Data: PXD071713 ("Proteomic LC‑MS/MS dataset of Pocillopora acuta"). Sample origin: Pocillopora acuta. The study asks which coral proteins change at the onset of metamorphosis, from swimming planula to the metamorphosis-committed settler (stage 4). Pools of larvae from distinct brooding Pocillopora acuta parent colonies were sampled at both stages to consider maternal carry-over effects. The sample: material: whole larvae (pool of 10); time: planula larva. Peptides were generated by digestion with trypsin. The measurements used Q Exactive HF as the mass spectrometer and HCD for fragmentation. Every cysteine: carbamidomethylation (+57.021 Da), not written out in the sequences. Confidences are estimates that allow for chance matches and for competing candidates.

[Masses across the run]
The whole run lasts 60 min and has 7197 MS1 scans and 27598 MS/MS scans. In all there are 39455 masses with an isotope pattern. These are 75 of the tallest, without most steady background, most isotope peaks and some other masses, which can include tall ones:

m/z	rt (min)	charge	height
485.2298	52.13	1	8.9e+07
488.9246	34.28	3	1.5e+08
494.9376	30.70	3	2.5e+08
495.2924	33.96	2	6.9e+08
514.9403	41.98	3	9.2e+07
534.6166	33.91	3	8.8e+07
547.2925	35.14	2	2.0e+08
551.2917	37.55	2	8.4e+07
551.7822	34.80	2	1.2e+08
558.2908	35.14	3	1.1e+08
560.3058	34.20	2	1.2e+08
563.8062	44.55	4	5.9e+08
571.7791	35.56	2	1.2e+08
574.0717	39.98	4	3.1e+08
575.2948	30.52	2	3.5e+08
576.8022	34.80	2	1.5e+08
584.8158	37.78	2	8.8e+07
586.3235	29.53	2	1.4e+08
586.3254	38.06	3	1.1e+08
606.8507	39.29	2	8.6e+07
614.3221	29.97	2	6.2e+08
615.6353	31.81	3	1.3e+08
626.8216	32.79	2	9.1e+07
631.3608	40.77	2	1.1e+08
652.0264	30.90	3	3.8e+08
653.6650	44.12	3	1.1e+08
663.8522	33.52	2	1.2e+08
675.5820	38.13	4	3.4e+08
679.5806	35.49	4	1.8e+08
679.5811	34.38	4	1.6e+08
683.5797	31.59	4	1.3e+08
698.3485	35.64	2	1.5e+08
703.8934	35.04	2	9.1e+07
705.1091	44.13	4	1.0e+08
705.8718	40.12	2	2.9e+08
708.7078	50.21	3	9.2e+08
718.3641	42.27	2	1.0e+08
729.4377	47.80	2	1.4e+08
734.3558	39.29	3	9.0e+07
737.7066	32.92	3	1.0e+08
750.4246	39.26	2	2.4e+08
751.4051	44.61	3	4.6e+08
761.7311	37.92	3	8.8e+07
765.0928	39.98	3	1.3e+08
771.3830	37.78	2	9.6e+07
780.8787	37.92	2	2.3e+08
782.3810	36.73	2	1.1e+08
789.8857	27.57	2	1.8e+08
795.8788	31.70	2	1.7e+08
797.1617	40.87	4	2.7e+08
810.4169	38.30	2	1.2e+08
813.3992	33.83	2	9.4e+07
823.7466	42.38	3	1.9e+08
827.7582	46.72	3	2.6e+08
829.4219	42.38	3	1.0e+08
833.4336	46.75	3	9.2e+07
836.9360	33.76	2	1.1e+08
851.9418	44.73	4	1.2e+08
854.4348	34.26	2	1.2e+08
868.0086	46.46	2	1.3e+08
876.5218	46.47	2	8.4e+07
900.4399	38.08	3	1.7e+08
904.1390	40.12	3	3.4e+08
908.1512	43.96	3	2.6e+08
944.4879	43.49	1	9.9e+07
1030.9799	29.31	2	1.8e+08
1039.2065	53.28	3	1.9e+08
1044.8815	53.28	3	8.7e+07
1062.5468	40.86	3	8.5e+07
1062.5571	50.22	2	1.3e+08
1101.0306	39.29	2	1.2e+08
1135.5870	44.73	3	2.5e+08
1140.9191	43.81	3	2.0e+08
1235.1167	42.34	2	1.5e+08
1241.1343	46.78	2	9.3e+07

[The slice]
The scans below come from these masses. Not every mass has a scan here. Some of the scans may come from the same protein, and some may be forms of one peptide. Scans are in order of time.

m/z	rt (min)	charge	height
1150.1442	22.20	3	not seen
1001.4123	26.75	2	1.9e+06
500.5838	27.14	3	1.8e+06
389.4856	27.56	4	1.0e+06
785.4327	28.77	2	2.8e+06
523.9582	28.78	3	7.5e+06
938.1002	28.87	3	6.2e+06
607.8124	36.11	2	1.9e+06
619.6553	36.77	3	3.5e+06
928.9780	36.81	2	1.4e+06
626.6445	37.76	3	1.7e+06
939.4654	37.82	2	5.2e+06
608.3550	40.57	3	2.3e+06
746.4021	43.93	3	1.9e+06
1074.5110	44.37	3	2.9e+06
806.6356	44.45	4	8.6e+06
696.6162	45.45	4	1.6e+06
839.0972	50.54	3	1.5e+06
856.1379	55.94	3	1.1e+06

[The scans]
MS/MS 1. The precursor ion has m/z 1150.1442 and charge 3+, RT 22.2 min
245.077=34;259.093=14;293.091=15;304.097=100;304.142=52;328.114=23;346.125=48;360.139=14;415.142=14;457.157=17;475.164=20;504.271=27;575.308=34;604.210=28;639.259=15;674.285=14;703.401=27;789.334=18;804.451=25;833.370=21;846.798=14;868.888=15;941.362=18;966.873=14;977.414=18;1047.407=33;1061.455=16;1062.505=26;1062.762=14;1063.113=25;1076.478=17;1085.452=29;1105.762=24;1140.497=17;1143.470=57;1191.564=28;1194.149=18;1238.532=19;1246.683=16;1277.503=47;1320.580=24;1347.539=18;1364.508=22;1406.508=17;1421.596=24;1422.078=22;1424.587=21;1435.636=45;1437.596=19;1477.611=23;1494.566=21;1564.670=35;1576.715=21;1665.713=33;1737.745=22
Match: not identified

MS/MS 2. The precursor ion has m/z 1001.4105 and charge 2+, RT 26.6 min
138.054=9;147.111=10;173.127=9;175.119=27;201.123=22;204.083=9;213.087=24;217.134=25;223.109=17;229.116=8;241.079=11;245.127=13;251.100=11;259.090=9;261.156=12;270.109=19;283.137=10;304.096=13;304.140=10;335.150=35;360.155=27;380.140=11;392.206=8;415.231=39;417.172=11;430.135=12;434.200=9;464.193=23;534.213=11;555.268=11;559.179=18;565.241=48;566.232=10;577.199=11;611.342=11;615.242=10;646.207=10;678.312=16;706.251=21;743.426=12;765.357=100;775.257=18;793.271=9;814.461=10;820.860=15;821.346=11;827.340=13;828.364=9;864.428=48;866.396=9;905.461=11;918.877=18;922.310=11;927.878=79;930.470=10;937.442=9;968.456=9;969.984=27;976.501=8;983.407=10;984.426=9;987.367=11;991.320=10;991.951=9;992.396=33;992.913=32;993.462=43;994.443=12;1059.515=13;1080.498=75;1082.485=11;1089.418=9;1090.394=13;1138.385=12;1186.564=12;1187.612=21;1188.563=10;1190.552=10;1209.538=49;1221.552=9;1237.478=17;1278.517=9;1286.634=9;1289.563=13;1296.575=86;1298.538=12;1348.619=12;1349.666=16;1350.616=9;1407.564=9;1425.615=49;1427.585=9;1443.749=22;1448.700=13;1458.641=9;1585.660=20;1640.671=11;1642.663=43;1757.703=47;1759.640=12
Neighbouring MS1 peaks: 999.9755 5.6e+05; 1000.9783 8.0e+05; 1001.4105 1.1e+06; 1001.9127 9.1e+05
Match: FPDGCESESEVSLTECR
Probability: 0.99
Protein: CTCK domain-containing protein (pdam_00007703, A0A3M6TZC9, Pocillopora damicornis)
Explained peaks: int. SL-CO 173.127 | y_1 175.119 | int. SL 201.123 | int. PD 213.087 | a_2 217.134 | int. EV 229.116 | b_2 245.127 | int. PDG 270.109 | y_2 335.150 | b_3 360.155 | b_4 417.172 | y_3 464.193 | int. PDGCE 559.179 | y_4 565.241 | b_5 577.199 | y_5 678.312 | b_6 706.251 | y_6 765.357 | b_7 793.271 | y_7 864.428 | y_16-H2O++ 918.877 | b_8 922.310 | y_16++ 927.878 | parent-H2O++ 992.396 | parent-NH3++ 992.913 | y_8 993.462 | y_9 1080.498 | b_10 1138.385 | y_10 1209.538 | b_11 1237.478 | y_11 1296.575 | y_12 1425.615 | y_13 1585.660 | y_14 1642.663 | y_15 1757.703

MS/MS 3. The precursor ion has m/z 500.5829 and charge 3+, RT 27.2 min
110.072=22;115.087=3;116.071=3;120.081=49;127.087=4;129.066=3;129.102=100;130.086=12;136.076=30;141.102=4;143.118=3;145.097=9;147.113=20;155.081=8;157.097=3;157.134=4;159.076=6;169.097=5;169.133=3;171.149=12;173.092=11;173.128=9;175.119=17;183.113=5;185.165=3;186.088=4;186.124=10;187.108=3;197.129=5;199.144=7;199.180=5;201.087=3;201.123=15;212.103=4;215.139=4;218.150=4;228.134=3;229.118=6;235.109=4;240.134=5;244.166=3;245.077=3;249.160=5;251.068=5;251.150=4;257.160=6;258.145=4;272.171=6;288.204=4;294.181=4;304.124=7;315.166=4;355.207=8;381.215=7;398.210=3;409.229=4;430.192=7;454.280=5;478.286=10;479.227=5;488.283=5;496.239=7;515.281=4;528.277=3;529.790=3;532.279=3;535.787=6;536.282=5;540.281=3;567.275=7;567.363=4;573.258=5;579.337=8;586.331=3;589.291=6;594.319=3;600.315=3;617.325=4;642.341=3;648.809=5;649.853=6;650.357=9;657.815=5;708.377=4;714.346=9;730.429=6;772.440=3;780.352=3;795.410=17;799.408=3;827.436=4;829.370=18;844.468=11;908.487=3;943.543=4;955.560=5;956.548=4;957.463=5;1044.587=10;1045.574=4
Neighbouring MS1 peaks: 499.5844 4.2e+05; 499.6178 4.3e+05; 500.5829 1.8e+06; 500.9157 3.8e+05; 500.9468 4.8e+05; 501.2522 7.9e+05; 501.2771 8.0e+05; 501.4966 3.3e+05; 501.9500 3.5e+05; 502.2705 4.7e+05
Match: GKEDIKDFADSFK
Probability: 0.99
Protein: Uncharacterized protein (PMEA_00014837, A0AAU9X008, Pocillopora meandrina)
Explained peaks: immonium F 120.081 | y_1-H2O 129.102 | y_1-NH3 130.086 | y_1 147.113 | b_2-NH3 169.097 | b_2 186.124 | y_2 294.181 | b_3 315.166 | y_3 381.215 | b_4 430.192 | y_4 496.239 | y_5 567.275 | y_11-H2O++ 648.809 | y_11++ 657.815 | y_6 714.346 | y_7 829.370 | y_8 957.463

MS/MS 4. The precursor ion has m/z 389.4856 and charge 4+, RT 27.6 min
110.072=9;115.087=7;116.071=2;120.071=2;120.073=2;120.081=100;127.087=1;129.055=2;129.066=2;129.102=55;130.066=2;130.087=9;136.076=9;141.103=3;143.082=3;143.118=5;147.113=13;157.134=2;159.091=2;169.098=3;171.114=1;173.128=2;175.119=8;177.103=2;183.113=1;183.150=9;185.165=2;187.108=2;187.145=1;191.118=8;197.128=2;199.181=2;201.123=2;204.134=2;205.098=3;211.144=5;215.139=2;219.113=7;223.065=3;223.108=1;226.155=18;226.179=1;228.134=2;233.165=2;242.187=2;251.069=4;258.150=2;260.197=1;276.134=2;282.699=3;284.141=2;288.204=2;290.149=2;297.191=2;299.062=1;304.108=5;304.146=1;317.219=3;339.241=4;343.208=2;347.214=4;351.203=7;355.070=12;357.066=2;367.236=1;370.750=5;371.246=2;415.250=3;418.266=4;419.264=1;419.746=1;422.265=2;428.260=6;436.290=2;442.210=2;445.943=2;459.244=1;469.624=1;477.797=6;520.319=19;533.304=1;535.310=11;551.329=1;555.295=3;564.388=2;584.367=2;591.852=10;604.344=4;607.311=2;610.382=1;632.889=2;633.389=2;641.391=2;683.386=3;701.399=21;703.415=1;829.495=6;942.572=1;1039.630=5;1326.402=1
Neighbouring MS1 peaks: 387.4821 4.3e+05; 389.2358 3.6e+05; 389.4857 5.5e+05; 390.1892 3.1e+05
Match: FAAPKPIKPWTGIK with an M+1 precursor
Probability: 0.99
Protein: Carboxylesterase type B domain-containing protein (pdam_00023486, A0A3M6V235, Pocillopora damicornis)
Explained peaks: int. AA-CO 115.087 | immonium F 120.081 | y_1-H2O 129.102 | y_1-NH3 130.087 | int. AP-CO 141.103 | int. AA 143.082 | int. GI-CO 143.118 | y_1 147.113 | immonium W 159.091 | int. AP 169.098 | int. GI 171.114 | int. PI-CO 183.150 | a_2 191.118 | y_4-NH3++ 201.123 | int. PI 211.144 | b_2 219.113 | int. PK 226.155 | y_2-H2O 242.187 | b_5++ 258.150 | y_2 260.197 | int. PW 284.141 | b_3 290.149 | int. APK 297.191 | y_3 317.219 | int. KPI 339.241 | y_9+++ 347.214 | y_6++ 351.203 | y_7++ 415.250 | y_4 418.266 | y_11+++ 422.265 | int. PKPI 436.290 | int. PWTG 442.210 | y_12+++ 445.943 | y_13+++ 469.624 | y_9++ 520.319 | int. PWTGI 555.295 | int. PKPIK 564.388 | y_10++ 584.367 | y_5 604.344 | y_11++ 632.889 | y_11++ isotope 633.389 | y_6-H2O 683.386 | y_6 701.399 | y_7 829.495 | y_8 942.572 | y_9 1039.630

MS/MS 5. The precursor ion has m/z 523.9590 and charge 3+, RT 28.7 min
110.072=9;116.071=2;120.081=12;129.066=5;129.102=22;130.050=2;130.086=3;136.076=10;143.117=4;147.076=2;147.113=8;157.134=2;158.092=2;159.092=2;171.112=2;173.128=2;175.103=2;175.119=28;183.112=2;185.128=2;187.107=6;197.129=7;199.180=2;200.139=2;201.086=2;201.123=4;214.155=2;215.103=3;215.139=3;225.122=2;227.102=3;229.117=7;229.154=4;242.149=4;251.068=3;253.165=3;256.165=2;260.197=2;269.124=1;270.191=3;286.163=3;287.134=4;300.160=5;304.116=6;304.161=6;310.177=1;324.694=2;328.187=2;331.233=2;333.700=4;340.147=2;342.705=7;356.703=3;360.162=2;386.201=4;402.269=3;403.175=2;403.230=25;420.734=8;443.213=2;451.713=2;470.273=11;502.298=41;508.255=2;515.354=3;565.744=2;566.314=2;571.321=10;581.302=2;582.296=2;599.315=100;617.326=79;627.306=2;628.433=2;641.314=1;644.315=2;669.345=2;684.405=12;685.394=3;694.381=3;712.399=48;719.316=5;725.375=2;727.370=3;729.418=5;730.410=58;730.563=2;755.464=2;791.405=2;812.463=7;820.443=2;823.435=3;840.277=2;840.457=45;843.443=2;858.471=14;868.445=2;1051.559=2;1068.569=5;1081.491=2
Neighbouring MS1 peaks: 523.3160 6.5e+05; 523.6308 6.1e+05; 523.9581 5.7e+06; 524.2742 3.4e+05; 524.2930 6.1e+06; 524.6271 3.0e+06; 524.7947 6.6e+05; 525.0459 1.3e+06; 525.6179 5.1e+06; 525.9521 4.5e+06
Match: IRAEEIQIDVVER
Probability: 0.99
Protein: Band 7 domain-containing protein (PMEA_00025158, A0AAU9XNP6, Pocillopora meandrina)
Explained peaks: y_1-NH3 158.092 | y_1 175.119 | int. DV-CO 187.107 | int. AE 201.086 | int. ID-CO 201.123 | int. IQ-CO 214.155 | int. DV 215.103 | int. ID 229.117 | int. IQ 242.149 | b_2-NH3 253.165 | b_2 270.191 | y_2-NH3 287.134 | b_5++ 300.160 | y_2 304.161 | int. IDV 328.187 | b_6++ 356.703 | y_3-NH3 386.201 | y_3 403.230 | b_7++ 420.734 | int. AEEI 443.213 | b_4 470.273 | y_4 502.298 | a_5 571.321 | b_5-H2O 581.302 | b_5 599.315 | y_5 617.326 | a_6 684.405 | b_6-H2O 694.381 | b_6 712.399 | y_6 730.410 | a_7 812.463 | b_7-NH3 823.435 | b_7 840.457 | y_7 858.471 | b_9 1068.569

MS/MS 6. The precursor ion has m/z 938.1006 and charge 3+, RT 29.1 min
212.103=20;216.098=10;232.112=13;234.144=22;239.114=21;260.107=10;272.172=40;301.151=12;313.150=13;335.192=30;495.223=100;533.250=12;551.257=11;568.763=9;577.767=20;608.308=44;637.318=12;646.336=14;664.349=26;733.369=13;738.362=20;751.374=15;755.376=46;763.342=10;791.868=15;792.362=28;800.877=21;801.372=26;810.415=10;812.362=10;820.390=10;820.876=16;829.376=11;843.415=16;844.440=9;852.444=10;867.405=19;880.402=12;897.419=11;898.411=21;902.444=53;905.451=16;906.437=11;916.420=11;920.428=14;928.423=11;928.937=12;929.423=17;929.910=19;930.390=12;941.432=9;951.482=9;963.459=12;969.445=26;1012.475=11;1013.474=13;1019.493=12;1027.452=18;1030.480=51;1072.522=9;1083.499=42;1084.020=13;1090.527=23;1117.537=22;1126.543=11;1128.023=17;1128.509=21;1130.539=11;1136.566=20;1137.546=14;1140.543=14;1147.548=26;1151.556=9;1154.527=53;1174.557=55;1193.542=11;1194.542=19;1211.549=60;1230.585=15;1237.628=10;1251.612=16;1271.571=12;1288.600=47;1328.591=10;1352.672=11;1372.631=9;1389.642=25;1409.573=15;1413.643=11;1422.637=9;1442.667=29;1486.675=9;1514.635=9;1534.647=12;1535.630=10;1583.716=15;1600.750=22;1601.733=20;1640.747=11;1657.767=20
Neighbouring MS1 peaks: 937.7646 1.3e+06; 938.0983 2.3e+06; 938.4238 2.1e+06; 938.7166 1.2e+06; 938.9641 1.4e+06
Match: unknown

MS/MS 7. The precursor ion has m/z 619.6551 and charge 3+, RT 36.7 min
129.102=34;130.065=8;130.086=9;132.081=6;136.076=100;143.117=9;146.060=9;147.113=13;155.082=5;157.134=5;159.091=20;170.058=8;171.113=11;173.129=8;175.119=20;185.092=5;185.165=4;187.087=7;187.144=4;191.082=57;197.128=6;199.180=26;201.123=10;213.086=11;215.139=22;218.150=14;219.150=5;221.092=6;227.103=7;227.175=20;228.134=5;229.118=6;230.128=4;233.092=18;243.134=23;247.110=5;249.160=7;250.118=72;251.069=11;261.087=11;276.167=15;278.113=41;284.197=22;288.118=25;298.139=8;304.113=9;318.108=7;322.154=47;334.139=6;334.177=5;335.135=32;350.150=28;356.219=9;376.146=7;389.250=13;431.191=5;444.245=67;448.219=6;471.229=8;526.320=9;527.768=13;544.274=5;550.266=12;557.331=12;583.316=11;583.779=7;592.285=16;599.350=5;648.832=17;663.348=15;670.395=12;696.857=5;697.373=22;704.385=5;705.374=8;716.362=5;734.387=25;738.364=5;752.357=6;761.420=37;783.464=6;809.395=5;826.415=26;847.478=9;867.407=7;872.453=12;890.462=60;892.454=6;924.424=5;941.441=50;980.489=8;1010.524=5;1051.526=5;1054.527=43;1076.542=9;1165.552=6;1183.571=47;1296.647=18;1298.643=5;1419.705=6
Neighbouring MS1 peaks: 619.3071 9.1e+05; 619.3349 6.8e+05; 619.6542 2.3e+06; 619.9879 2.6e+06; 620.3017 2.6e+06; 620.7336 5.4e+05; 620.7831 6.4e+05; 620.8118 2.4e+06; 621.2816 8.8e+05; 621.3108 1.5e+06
Match: NYGLLLELDENGHITR
Probability: 0.99
Protein: Strictosidine synthase conserved region domain-containing protein (pdam_00012046, A0A3M6THT6, Pocillopora damicornis)
Explained peaks: immonium Y 136.076 | y_1 175.119 | a_2 250.118 | b_2-NH3 261.087 | y_2 276.167 | b_2 278.113 | int. GLL 284.197 | b_3-NH3 318.108 | int. YGL 334.177 | b_3 335.135 | int. LLE 356.219 | y_3 389.250 | b_4-NH3 431.191 | b_4 448.219 | y_8++ 471.229 | y_9++ 527.768 | b_5-NH3 544.274 | y_10-NH3++ 583.779 | y_10++ 592.285 | y_11++ 648.832 | y_12-NH3++ 696.857 | y_6 697.373 | y_12++ 705.374 | y_7-NH3 809.395 | y_7 826.415 | y_8-NH3 924.424 | y_8 941.441 | y_9 1054.527 | y_10-H2O 1165.552 | y_10 1183.571 | y_11 1296.647

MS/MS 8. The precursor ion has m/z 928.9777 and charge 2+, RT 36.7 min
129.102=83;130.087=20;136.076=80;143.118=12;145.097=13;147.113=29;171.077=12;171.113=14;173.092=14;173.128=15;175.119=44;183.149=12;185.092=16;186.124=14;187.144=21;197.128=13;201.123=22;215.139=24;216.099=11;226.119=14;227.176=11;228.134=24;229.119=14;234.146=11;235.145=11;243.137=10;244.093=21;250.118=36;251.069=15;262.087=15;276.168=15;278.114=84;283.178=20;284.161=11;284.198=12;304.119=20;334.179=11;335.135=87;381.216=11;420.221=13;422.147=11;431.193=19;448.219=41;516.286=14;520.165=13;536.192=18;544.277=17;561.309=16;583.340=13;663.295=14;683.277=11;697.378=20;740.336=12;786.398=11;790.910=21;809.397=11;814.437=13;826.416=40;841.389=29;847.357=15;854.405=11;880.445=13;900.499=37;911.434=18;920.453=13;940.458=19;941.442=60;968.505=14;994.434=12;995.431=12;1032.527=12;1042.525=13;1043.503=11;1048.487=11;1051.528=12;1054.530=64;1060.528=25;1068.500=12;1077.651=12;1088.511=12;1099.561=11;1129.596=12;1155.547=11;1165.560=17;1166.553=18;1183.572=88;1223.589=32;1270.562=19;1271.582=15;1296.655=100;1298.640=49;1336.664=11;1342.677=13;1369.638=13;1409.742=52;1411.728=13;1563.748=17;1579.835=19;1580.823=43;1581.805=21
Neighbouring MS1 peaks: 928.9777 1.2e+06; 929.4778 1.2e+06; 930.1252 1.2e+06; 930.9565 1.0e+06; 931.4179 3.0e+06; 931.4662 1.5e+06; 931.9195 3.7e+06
Same neutral mass as scan 7, in a different charge state and at about the same time. The peaks in common include that scan's y_1, y_2, y_6, y_7, y_8, y_9, y_10 and y_11.
Match: NYGLLLELDENGHITR
Probability: 0.99
Protein: Strictosidine synthase conserved region domain-containing protein (pdam_00012046, A0A3M6THT6, Pocillopora damicornis)
Explained peaks: immonium Y 136.076 | int. GL-CO 143.118 | int. GL 171.113 | y_1 175.119 | int. IT-CO 187.144 | int. IT-H2O 197.128 | int. LD-CO 201.123 | int. IT 215.139 | int. EN-CO 216.099 | int. LL 227.176 | int. LD 229.119 | int. LE 243.137 | int. EN 244.093 | a_2 250.118 | y_2 276.168 | b_2 278.114 | int. GLL 284.198 | int. YGL 334.179 | b_3 335.135 | b_4-NH3 431.193 | b_4 448.219 | b_5-NH3 544.277 | b_5 561.309 | y_6 697.378 | b_7-NH3 786.398 | y_7-NH3 809.397 | y_7 826.416 | y_8 941.442 | y_9 1054.530 | y_10-H2O 1165.560 | y_10-NH3 1166.553 | y_10 1183.572 | y_11 1296.655 | y_12 1409.742 | y_14 1579.835 | b_14 1581.805

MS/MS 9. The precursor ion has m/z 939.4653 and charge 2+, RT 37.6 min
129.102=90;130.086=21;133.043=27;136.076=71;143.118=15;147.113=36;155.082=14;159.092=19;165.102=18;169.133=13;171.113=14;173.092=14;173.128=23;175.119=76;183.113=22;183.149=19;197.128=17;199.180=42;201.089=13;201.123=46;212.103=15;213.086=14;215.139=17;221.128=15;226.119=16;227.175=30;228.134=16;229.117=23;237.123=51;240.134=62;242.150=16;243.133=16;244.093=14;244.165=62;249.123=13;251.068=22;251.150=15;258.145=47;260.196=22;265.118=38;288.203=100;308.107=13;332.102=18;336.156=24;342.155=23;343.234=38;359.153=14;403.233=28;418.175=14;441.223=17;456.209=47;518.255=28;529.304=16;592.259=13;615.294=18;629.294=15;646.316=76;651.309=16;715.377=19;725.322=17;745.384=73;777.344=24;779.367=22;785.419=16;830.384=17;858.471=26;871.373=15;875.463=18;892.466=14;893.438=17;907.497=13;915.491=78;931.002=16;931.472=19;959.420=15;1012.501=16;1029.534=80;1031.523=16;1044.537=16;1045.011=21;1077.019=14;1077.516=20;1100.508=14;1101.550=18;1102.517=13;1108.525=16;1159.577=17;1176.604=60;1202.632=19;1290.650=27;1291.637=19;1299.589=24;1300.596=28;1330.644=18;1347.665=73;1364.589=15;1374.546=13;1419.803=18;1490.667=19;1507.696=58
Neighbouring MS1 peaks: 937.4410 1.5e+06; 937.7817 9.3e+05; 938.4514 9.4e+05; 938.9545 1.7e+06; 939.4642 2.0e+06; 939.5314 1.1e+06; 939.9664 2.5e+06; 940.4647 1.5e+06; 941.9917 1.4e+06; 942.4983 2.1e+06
Match: LSGLCGNFNGLVQDDLR
Probability: 0.99
Protein: Uncharacterized protein (PMEA_00014837, A0AAU9X008, Pocillopora meandrina)
Explained peaks: immonium C(cam) 133.043 | a_2 173.128 | y_1 175.119 | b_2-H2O 183.113 | b_2 201.123 | b_3-H2O 240.134 | b_3 258.145 | y_2 288.203 | int. CGN 332.102 | y_3 403.233 | int. SGLC 418.175 | y_4 518.255 | y_5-NH3 629.294 | y_5 646.316 | y_6 745.384 | y_7 858.471 | y_8 915.491 | y_9-NH3 1012.501 | y_9 1029.534 | y_10-NH3 1159.577 | y_10 1176.604 | y_11 1290.650 | y_12-NH3 1330.644 | y_12 1347.665 | y_13-NH3 1490.667 | y_13 1507.696

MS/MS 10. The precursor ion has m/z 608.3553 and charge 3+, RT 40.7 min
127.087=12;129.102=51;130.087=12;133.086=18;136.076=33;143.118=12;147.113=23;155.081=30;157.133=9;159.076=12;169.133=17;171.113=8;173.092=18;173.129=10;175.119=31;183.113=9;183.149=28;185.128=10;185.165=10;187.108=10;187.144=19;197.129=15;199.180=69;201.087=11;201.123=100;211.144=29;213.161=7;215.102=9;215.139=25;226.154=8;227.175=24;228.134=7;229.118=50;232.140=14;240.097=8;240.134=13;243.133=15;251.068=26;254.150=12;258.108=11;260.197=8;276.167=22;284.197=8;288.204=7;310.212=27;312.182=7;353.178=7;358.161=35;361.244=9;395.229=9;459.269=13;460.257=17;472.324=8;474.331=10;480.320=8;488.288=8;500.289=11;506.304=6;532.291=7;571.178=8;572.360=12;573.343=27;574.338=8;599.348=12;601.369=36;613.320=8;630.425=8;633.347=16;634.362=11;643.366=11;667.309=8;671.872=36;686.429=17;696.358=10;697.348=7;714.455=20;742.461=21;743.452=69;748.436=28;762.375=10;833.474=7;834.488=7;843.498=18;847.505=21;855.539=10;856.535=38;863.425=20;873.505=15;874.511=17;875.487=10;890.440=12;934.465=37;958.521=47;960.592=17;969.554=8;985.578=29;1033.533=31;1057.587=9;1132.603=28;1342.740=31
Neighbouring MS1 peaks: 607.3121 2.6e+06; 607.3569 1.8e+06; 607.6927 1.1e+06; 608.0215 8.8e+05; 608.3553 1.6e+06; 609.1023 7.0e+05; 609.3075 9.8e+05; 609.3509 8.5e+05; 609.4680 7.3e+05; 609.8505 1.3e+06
Match: LLGPVPIVVATETHTFK with an M+1 precursor
Probability: 0.99
Protein: GB1/RHD3-type G domain-containing protein (pdam_00018063, A0A3M6UT74, Pocillopora damicornis)
Explained peaks: y_1-H2O 129.102 | y_1-NH3 130.087 | y_1 147.113 | a_2 199.180 | b_2 227.175 | b_3 284.197 | y_3 395.229 | b_5 480.320 | y_4 532.291 | y_12++ 671.872 | y_6 762.375 | y_7 863.425 | y_8 934.465 | y_9 1033.533 | y_10 1132.603 | y_12 1342.740

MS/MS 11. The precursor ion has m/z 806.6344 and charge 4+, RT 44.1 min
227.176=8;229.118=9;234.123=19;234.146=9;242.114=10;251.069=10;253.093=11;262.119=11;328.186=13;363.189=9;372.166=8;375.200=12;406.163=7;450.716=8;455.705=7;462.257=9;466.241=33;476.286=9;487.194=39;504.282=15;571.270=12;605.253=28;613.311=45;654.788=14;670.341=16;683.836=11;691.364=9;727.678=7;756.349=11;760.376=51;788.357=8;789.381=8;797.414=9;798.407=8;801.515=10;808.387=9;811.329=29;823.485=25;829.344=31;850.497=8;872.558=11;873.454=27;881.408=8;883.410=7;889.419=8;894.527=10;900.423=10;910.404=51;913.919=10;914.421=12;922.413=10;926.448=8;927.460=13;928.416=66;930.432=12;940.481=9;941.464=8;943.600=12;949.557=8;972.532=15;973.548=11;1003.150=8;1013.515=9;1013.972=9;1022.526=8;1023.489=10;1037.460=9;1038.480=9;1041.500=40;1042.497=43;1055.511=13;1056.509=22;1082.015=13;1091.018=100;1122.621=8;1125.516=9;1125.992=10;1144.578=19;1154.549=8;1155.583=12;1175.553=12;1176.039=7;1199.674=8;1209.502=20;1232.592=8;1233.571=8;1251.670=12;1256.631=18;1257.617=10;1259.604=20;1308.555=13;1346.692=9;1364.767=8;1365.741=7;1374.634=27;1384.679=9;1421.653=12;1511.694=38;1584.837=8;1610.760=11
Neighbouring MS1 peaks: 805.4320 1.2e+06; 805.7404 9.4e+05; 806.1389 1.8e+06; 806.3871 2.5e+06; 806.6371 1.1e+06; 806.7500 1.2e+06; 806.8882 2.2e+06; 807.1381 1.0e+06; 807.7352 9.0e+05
Match: SFHDPTGSVIPGSLSEVHDDGDVLFFGSFR with an M+2 precursor
Probability: 0.99
Protein: Strictosidine synthase conserved region domain-containing protein (pdam_00012046, A0A3M6THT6, Pocillopora damicornis)
Explained peaks: int. EV 229.118 | int. PGS 242.114 | int. HD 253.093 | int. DVL 328.186 | b_3 372.166 | b_9-H2O++ 455.705 | y_4 466.241 | b_4 487.194 | int. PGSLSE 571.270 | y_5 613.311 | y_20+++ 727.678 | y_13++ 756.349 | y_6 760.376 | y_22+++ 798.407 | b_8-H2O 811.329 | b_8 829.344 | y_7 873.454 | a_9 900.423 | b_9-H2O 910.404 | y_16++ 913.919 | y_16++ isotope 914.421 | b_9 928.416 | y_8 972.532 | y_18++ 1013.972 | b_10-H2O 1023.489 | b_10 1041.500 | y_19++ 1042.497 | y_20-H2O++ 1082.015 | y_20++ 1091.018 | y_10 1144.578 | y_11 1259.604 | y_12 1374.634 | y_13 1511.694 | y_14 1610.760

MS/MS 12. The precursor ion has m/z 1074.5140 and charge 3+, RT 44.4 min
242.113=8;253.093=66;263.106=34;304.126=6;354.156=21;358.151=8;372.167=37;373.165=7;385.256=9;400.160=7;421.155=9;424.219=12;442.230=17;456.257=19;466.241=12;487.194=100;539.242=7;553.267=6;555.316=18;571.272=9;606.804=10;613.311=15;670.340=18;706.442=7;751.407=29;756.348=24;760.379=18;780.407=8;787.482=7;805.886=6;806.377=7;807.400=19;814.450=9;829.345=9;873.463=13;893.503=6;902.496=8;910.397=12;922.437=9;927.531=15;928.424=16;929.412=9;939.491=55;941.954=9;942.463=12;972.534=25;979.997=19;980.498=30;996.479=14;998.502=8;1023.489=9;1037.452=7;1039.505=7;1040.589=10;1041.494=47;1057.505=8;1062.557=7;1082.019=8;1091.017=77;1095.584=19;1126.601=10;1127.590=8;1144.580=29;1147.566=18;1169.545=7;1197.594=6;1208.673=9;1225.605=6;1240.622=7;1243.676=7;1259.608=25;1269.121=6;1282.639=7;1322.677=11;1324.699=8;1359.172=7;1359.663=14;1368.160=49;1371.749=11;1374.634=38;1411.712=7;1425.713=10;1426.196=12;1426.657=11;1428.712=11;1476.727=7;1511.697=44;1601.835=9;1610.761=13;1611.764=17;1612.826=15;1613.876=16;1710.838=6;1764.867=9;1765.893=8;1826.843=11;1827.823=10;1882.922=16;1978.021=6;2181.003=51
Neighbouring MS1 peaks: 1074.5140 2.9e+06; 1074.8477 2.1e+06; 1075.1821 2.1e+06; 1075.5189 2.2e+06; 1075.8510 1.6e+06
Match: SFHDPTGSVIPGSLSEVHDDGDVLFFGSFR
Probability: 0.99
Protein: Strictosidine synthase conserved region domain-containing protein (pdam_00012046, A0A3M6THT6, Pocillopora damicornis)
Explained peaks: int. PGS 242.113 | int. HD 253.093 | b_3-H2O 354.156 | b_3 372.167 | int. FHD 400.160 | int. PTGSV 442.230 | y_4 466.241 | b_4 487.194 | int. PTGSVI 555.316 | int. PGSLSE 571.272 | y_5 613.311 | y_13++ 756.348 | y_6 760.379 | y_14++ 805.886 | b_16++ 806.377 | b_8 829.345 | y_7 873.463 | b_9-H2O 910.397 | b_9 928.424 | y_8 972.534 | y_28+++ 996.479 | b_10-H2O 1023.489 | b_10 1041.494 | y_20-H2O++ 1082.019 | y_20++ 1091.017 | y_10 1144.580 | y_21++ 1147.566 | y_23++ 1240.622 | y_11 1259.608 | y_24++ 1269.121 | y_26-H2O++ 1359.172 | y_26-NH3++ 1359.663 | y_26++ 1368.160 | y_12 1374.634 | y_13 1511.697 | y_14 1610.761 | b_16 1611.764 | b_17 1710.838 | y_16 1826.843 | y_20 2181.003

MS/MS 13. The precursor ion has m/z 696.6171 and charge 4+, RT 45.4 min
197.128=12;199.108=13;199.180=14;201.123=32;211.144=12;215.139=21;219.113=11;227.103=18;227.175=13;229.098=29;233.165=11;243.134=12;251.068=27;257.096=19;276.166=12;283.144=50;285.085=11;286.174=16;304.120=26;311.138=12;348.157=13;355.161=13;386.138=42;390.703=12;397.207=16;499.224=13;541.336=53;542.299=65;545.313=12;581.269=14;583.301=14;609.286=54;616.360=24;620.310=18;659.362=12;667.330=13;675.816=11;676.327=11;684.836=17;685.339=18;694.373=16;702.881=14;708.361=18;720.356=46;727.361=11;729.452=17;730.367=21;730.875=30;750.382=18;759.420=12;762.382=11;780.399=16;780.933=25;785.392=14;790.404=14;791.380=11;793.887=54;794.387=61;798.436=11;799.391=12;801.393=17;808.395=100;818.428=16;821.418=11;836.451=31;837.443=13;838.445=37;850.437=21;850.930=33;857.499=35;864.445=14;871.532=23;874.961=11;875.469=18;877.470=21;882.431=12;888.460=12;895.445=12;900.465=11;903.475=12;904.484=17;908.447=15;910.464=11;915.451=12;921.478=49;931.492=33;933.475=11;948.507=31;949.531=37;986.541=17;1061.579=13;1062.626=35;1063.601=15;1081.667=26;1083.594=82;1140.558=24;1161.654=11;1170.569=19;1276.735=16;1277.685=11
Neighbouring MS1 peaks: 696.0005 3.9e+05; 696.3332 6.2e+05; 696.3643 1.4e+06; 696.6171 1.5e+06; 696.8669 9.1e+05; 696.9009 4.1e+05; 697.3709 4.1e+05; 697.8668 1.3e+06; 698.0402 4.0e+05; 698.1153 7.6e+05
Match: SQDHINILWDGVQDVIIKVPDSYK with an M+1 precursor
Probability: 0.99
Protein: Uncharacterized protein (PMEA_00014837, A0AAU9X008, Pocillopora meandrina)
Explained peaks: y_3++ 199.108 | b_6++ 348.157 | y_3 397.207 | b_5 581.269 | y_5 609.286 | y_12-NH3++ 694.373 | y_12++ 702.881 | y_6 708.361 | a_7 780.399 | y_14++ 780.933 | b_7-NH3 791.380 | b_7 808.395 | y_7-H2O 818.428 | y_7 836.451 | y_15++ 838.445 | b_8-H2O 903.475 | b_8-H2O isotope 904.484 | b_16-H2O++ 908.447 | b_8 921.478 | y_16++ 931.492 | y_8 949.531 | y_9 1062.626 | y_11 1276.735

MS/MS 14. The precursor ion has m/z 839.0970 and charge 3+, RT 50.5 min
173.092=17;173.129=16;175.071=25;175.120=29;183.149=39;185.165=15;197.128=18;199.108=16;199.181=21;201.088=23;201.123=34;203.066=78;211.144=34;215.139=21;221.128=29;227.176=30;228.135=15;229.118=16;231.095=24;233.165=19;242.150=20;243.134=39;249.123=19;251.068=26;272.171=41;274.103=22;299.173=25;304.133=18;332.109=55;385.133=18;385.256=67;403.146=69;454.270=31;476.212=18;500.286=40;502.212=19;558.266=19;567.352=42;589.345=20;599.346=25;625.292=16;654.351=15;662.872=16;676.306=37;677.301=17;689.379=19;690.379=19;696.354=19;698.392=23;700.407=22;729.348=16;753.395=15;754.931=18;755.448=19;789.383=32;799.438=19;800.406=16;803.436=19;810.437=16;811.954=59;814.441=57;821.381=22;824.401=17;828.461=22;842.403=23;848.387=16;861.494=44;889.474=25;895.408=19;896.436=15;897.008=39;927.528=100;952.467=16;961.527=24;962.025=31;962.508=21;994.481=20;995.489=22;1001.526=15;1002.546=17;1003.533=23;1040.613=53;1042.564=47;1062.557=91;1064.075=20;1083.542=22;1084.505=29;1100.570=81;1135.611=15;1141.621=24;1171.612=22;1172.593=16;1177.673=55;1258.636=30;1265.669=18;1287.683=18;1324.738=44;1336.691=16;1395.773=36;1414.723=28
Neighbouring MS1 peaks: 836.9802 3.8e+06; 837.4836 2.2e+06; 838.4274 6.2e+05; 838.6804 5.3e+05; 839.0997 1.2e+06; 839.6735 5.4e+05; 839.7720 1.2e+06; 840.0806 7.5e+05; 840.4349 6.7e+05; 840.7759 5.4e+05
Match: TAEFSPYVVFISAPTIIGNDNTR with an M+3 precursor
Probability: 0.90
Protein: Peripheral plasma membrane protein CASK (PMEA_00023169, A0AAU9XGE6, Pocillopora meandrina)
Explained peaks: b_2 173.092 | y_1 175.120 | y_6 676.306 | y_7 789.383 | b_8 895.408 | b_9 994.481 | b_9 isotope 995.489 | y_9 1003.533 | y_10-NH3 1083.542 | y_10 1100.570 | y_11 1171.612 | y_12 1258.636

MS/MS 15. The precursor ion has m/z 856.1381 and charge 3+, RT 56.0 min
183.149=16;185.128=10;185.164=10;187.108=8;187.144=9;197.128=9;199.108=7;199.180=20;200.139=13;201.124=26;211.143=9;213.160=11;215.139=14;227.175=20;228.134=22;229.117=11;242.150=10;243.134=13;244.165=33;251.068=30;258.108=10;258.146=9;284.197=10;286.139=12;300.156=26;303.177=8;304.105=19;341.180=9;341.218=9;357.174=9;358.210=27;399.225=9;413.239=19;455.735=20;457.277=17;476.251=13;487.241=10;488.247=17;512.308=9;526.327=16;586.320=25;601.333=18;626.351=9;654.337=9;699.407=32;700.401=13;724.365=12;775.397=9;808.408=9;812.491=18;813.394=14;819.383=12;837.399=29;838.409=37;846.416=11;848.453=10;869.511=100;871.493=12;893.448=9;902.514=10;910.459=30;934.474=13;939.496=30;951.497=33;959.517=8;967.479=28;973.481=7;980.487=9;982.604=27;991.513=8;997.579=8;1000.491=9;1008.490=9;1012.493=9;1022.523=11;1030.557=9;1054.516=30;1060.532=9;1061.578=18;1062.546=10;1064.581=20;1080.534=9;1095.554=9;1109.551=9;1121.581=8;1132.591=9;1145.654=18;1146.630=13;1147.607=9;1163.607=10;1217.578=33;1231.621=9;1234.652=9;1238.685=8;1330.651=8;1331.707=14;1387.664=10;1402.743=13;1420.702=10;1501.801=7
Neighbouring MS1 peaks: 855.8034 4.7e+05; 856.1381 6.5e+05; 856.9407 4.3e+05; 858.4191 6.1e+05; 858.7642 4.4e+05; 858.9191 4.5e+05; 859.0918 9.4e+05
Match: FDKYGINLIVADAYLGLLEVNPK with an M+1 precursor
Probability: 0.99
Protein: Strictosidine synthase conserved region domain-containing protein (pdam_00012046, A0A3M6THT6, Pocillopora damicornis)
Explained peaks: y_2 244.165 | int. ADA 258.108 | int. IVA 284.197 | int. VAD 286.139 | y_3-NH3 341.180 | int. INL 341.218 | int. VADA 357.174 | y_3 358.210 | int. IVAD 399.225 | int. GLLE 413.239 | y_4 457.277 | b_8++ 476.251 | y_5 586.320 | y_6 699.407 | b_6 724.365 | y_7 812.491 | b_7 838.409 | y_8 869.511 | b_8-NH3 934.474 | b_8 951.497 | y_9 982.604 | y_19-H2O++ 997.579 | b_9 1064.581 | y_10 1145.654 | b_10-NH3 1146.630 | y_12 1331.707 | y_13 1402.743 | y_14 1501.801

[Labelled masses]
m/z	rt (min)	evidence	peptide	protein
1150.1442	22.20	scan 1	no label	-
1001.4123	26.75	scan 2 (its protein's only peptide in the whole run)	FPDGCESESEVSLTECR	CTCK domain-containing protein (A0A3M6TZC9) (rests on one peptide)
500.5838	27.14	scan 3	GKEDIKDFADSFK	Uncharacterized protein (A0AAU9X008)
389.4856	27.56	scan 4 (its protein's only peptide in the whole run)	FAAPKPIKPWTGIK with an M+1 precursor	Carboxylesterase type B domain-containing protein (A0A3M6V235) (rests on one peptide)
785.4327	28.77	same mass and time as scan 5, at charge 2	IRAEEIQIDVVER	Band 7 domain-containing protein (A0AAU9XNP6)
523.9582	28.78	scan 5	IRAEEIQIDVVER	Band 7 domain-containing protein (A0AAU9XNP6)
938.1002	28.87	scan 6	no label	-
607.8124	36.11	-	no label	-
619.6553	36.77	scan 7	NYGLLLELDENGHITR	Strictosidine synthase conserved region domain-containing protein (A0A3M6THT6)
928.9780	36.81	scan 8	NYGLLLELDENGHITR	Strictosidine synthase conserved region domain-containing protein (A0A3M6THT6)
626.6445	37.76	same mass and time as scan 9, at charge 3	LSGLCGNFNGLVQDDLR	Uncharacterized protein (A0AAU9X008)
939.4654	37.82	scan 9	LSGLCGNFNGLVQDDLR	Uncharacterized protein (A0AAU9X008)
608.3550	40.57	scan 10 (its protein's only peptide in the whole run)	LLGPVPIVVATETHTFK with an M+1 precursor	GB1/RHD3-type G domain-containing protein (A0A3M6UT74) (rests on one peptide)
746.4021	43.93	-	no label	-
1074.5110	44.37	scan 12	SFHDPTGSVIPGSLSEVHDDGDVLFFGSFR	Strictosidine synthase conserved region domain-containing protein (A0A3M6THT6)
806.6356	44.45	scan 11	SFHDPTGSVIPGSLSEVHDDGDVLFFGSFR with an M+2 precursor	Strictosidine synthase conserved region domain-containing protein (A0A3M6THT6)
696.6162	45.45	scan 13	SQDHINILWDGVQDVIIKVPDSYK with an M+1 precursor	Uncharacterized protein (A0AAU9X008)
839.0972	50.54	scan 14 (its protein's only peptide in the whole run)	TAEFSPYVVFISAPTIIGNDNTR with an M+3 precursor	Peripheral plasma membrane protein CASK (A0AAU9XGE6) (rests on one peptide)
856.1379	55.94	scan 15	FDKYGINLIVADAYLGLLEVNPK with an M+1 precursor	Strictosidine synthase conserved region domain-containing protein (A0A3M6THT6)

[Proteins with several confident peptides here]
- Scans 3, 9 and 13: 3 peptides of Uncharacterized protein (PMEA_00014837, A0AAU9X008, Pocillopora meandrina). These scans cover residues 482-505, 536-548 and 1378-1394 of its 2170 residues.
- Scans 7, 8, 11, 12 and 15: 3 peptides of Strictosidine synthase conserved region domain-containing protein (pdam_00012046, A0A3M6THT6, Pocillopora damicornis). These scans cover residues 367-389 and 567-612 of its 623 residues.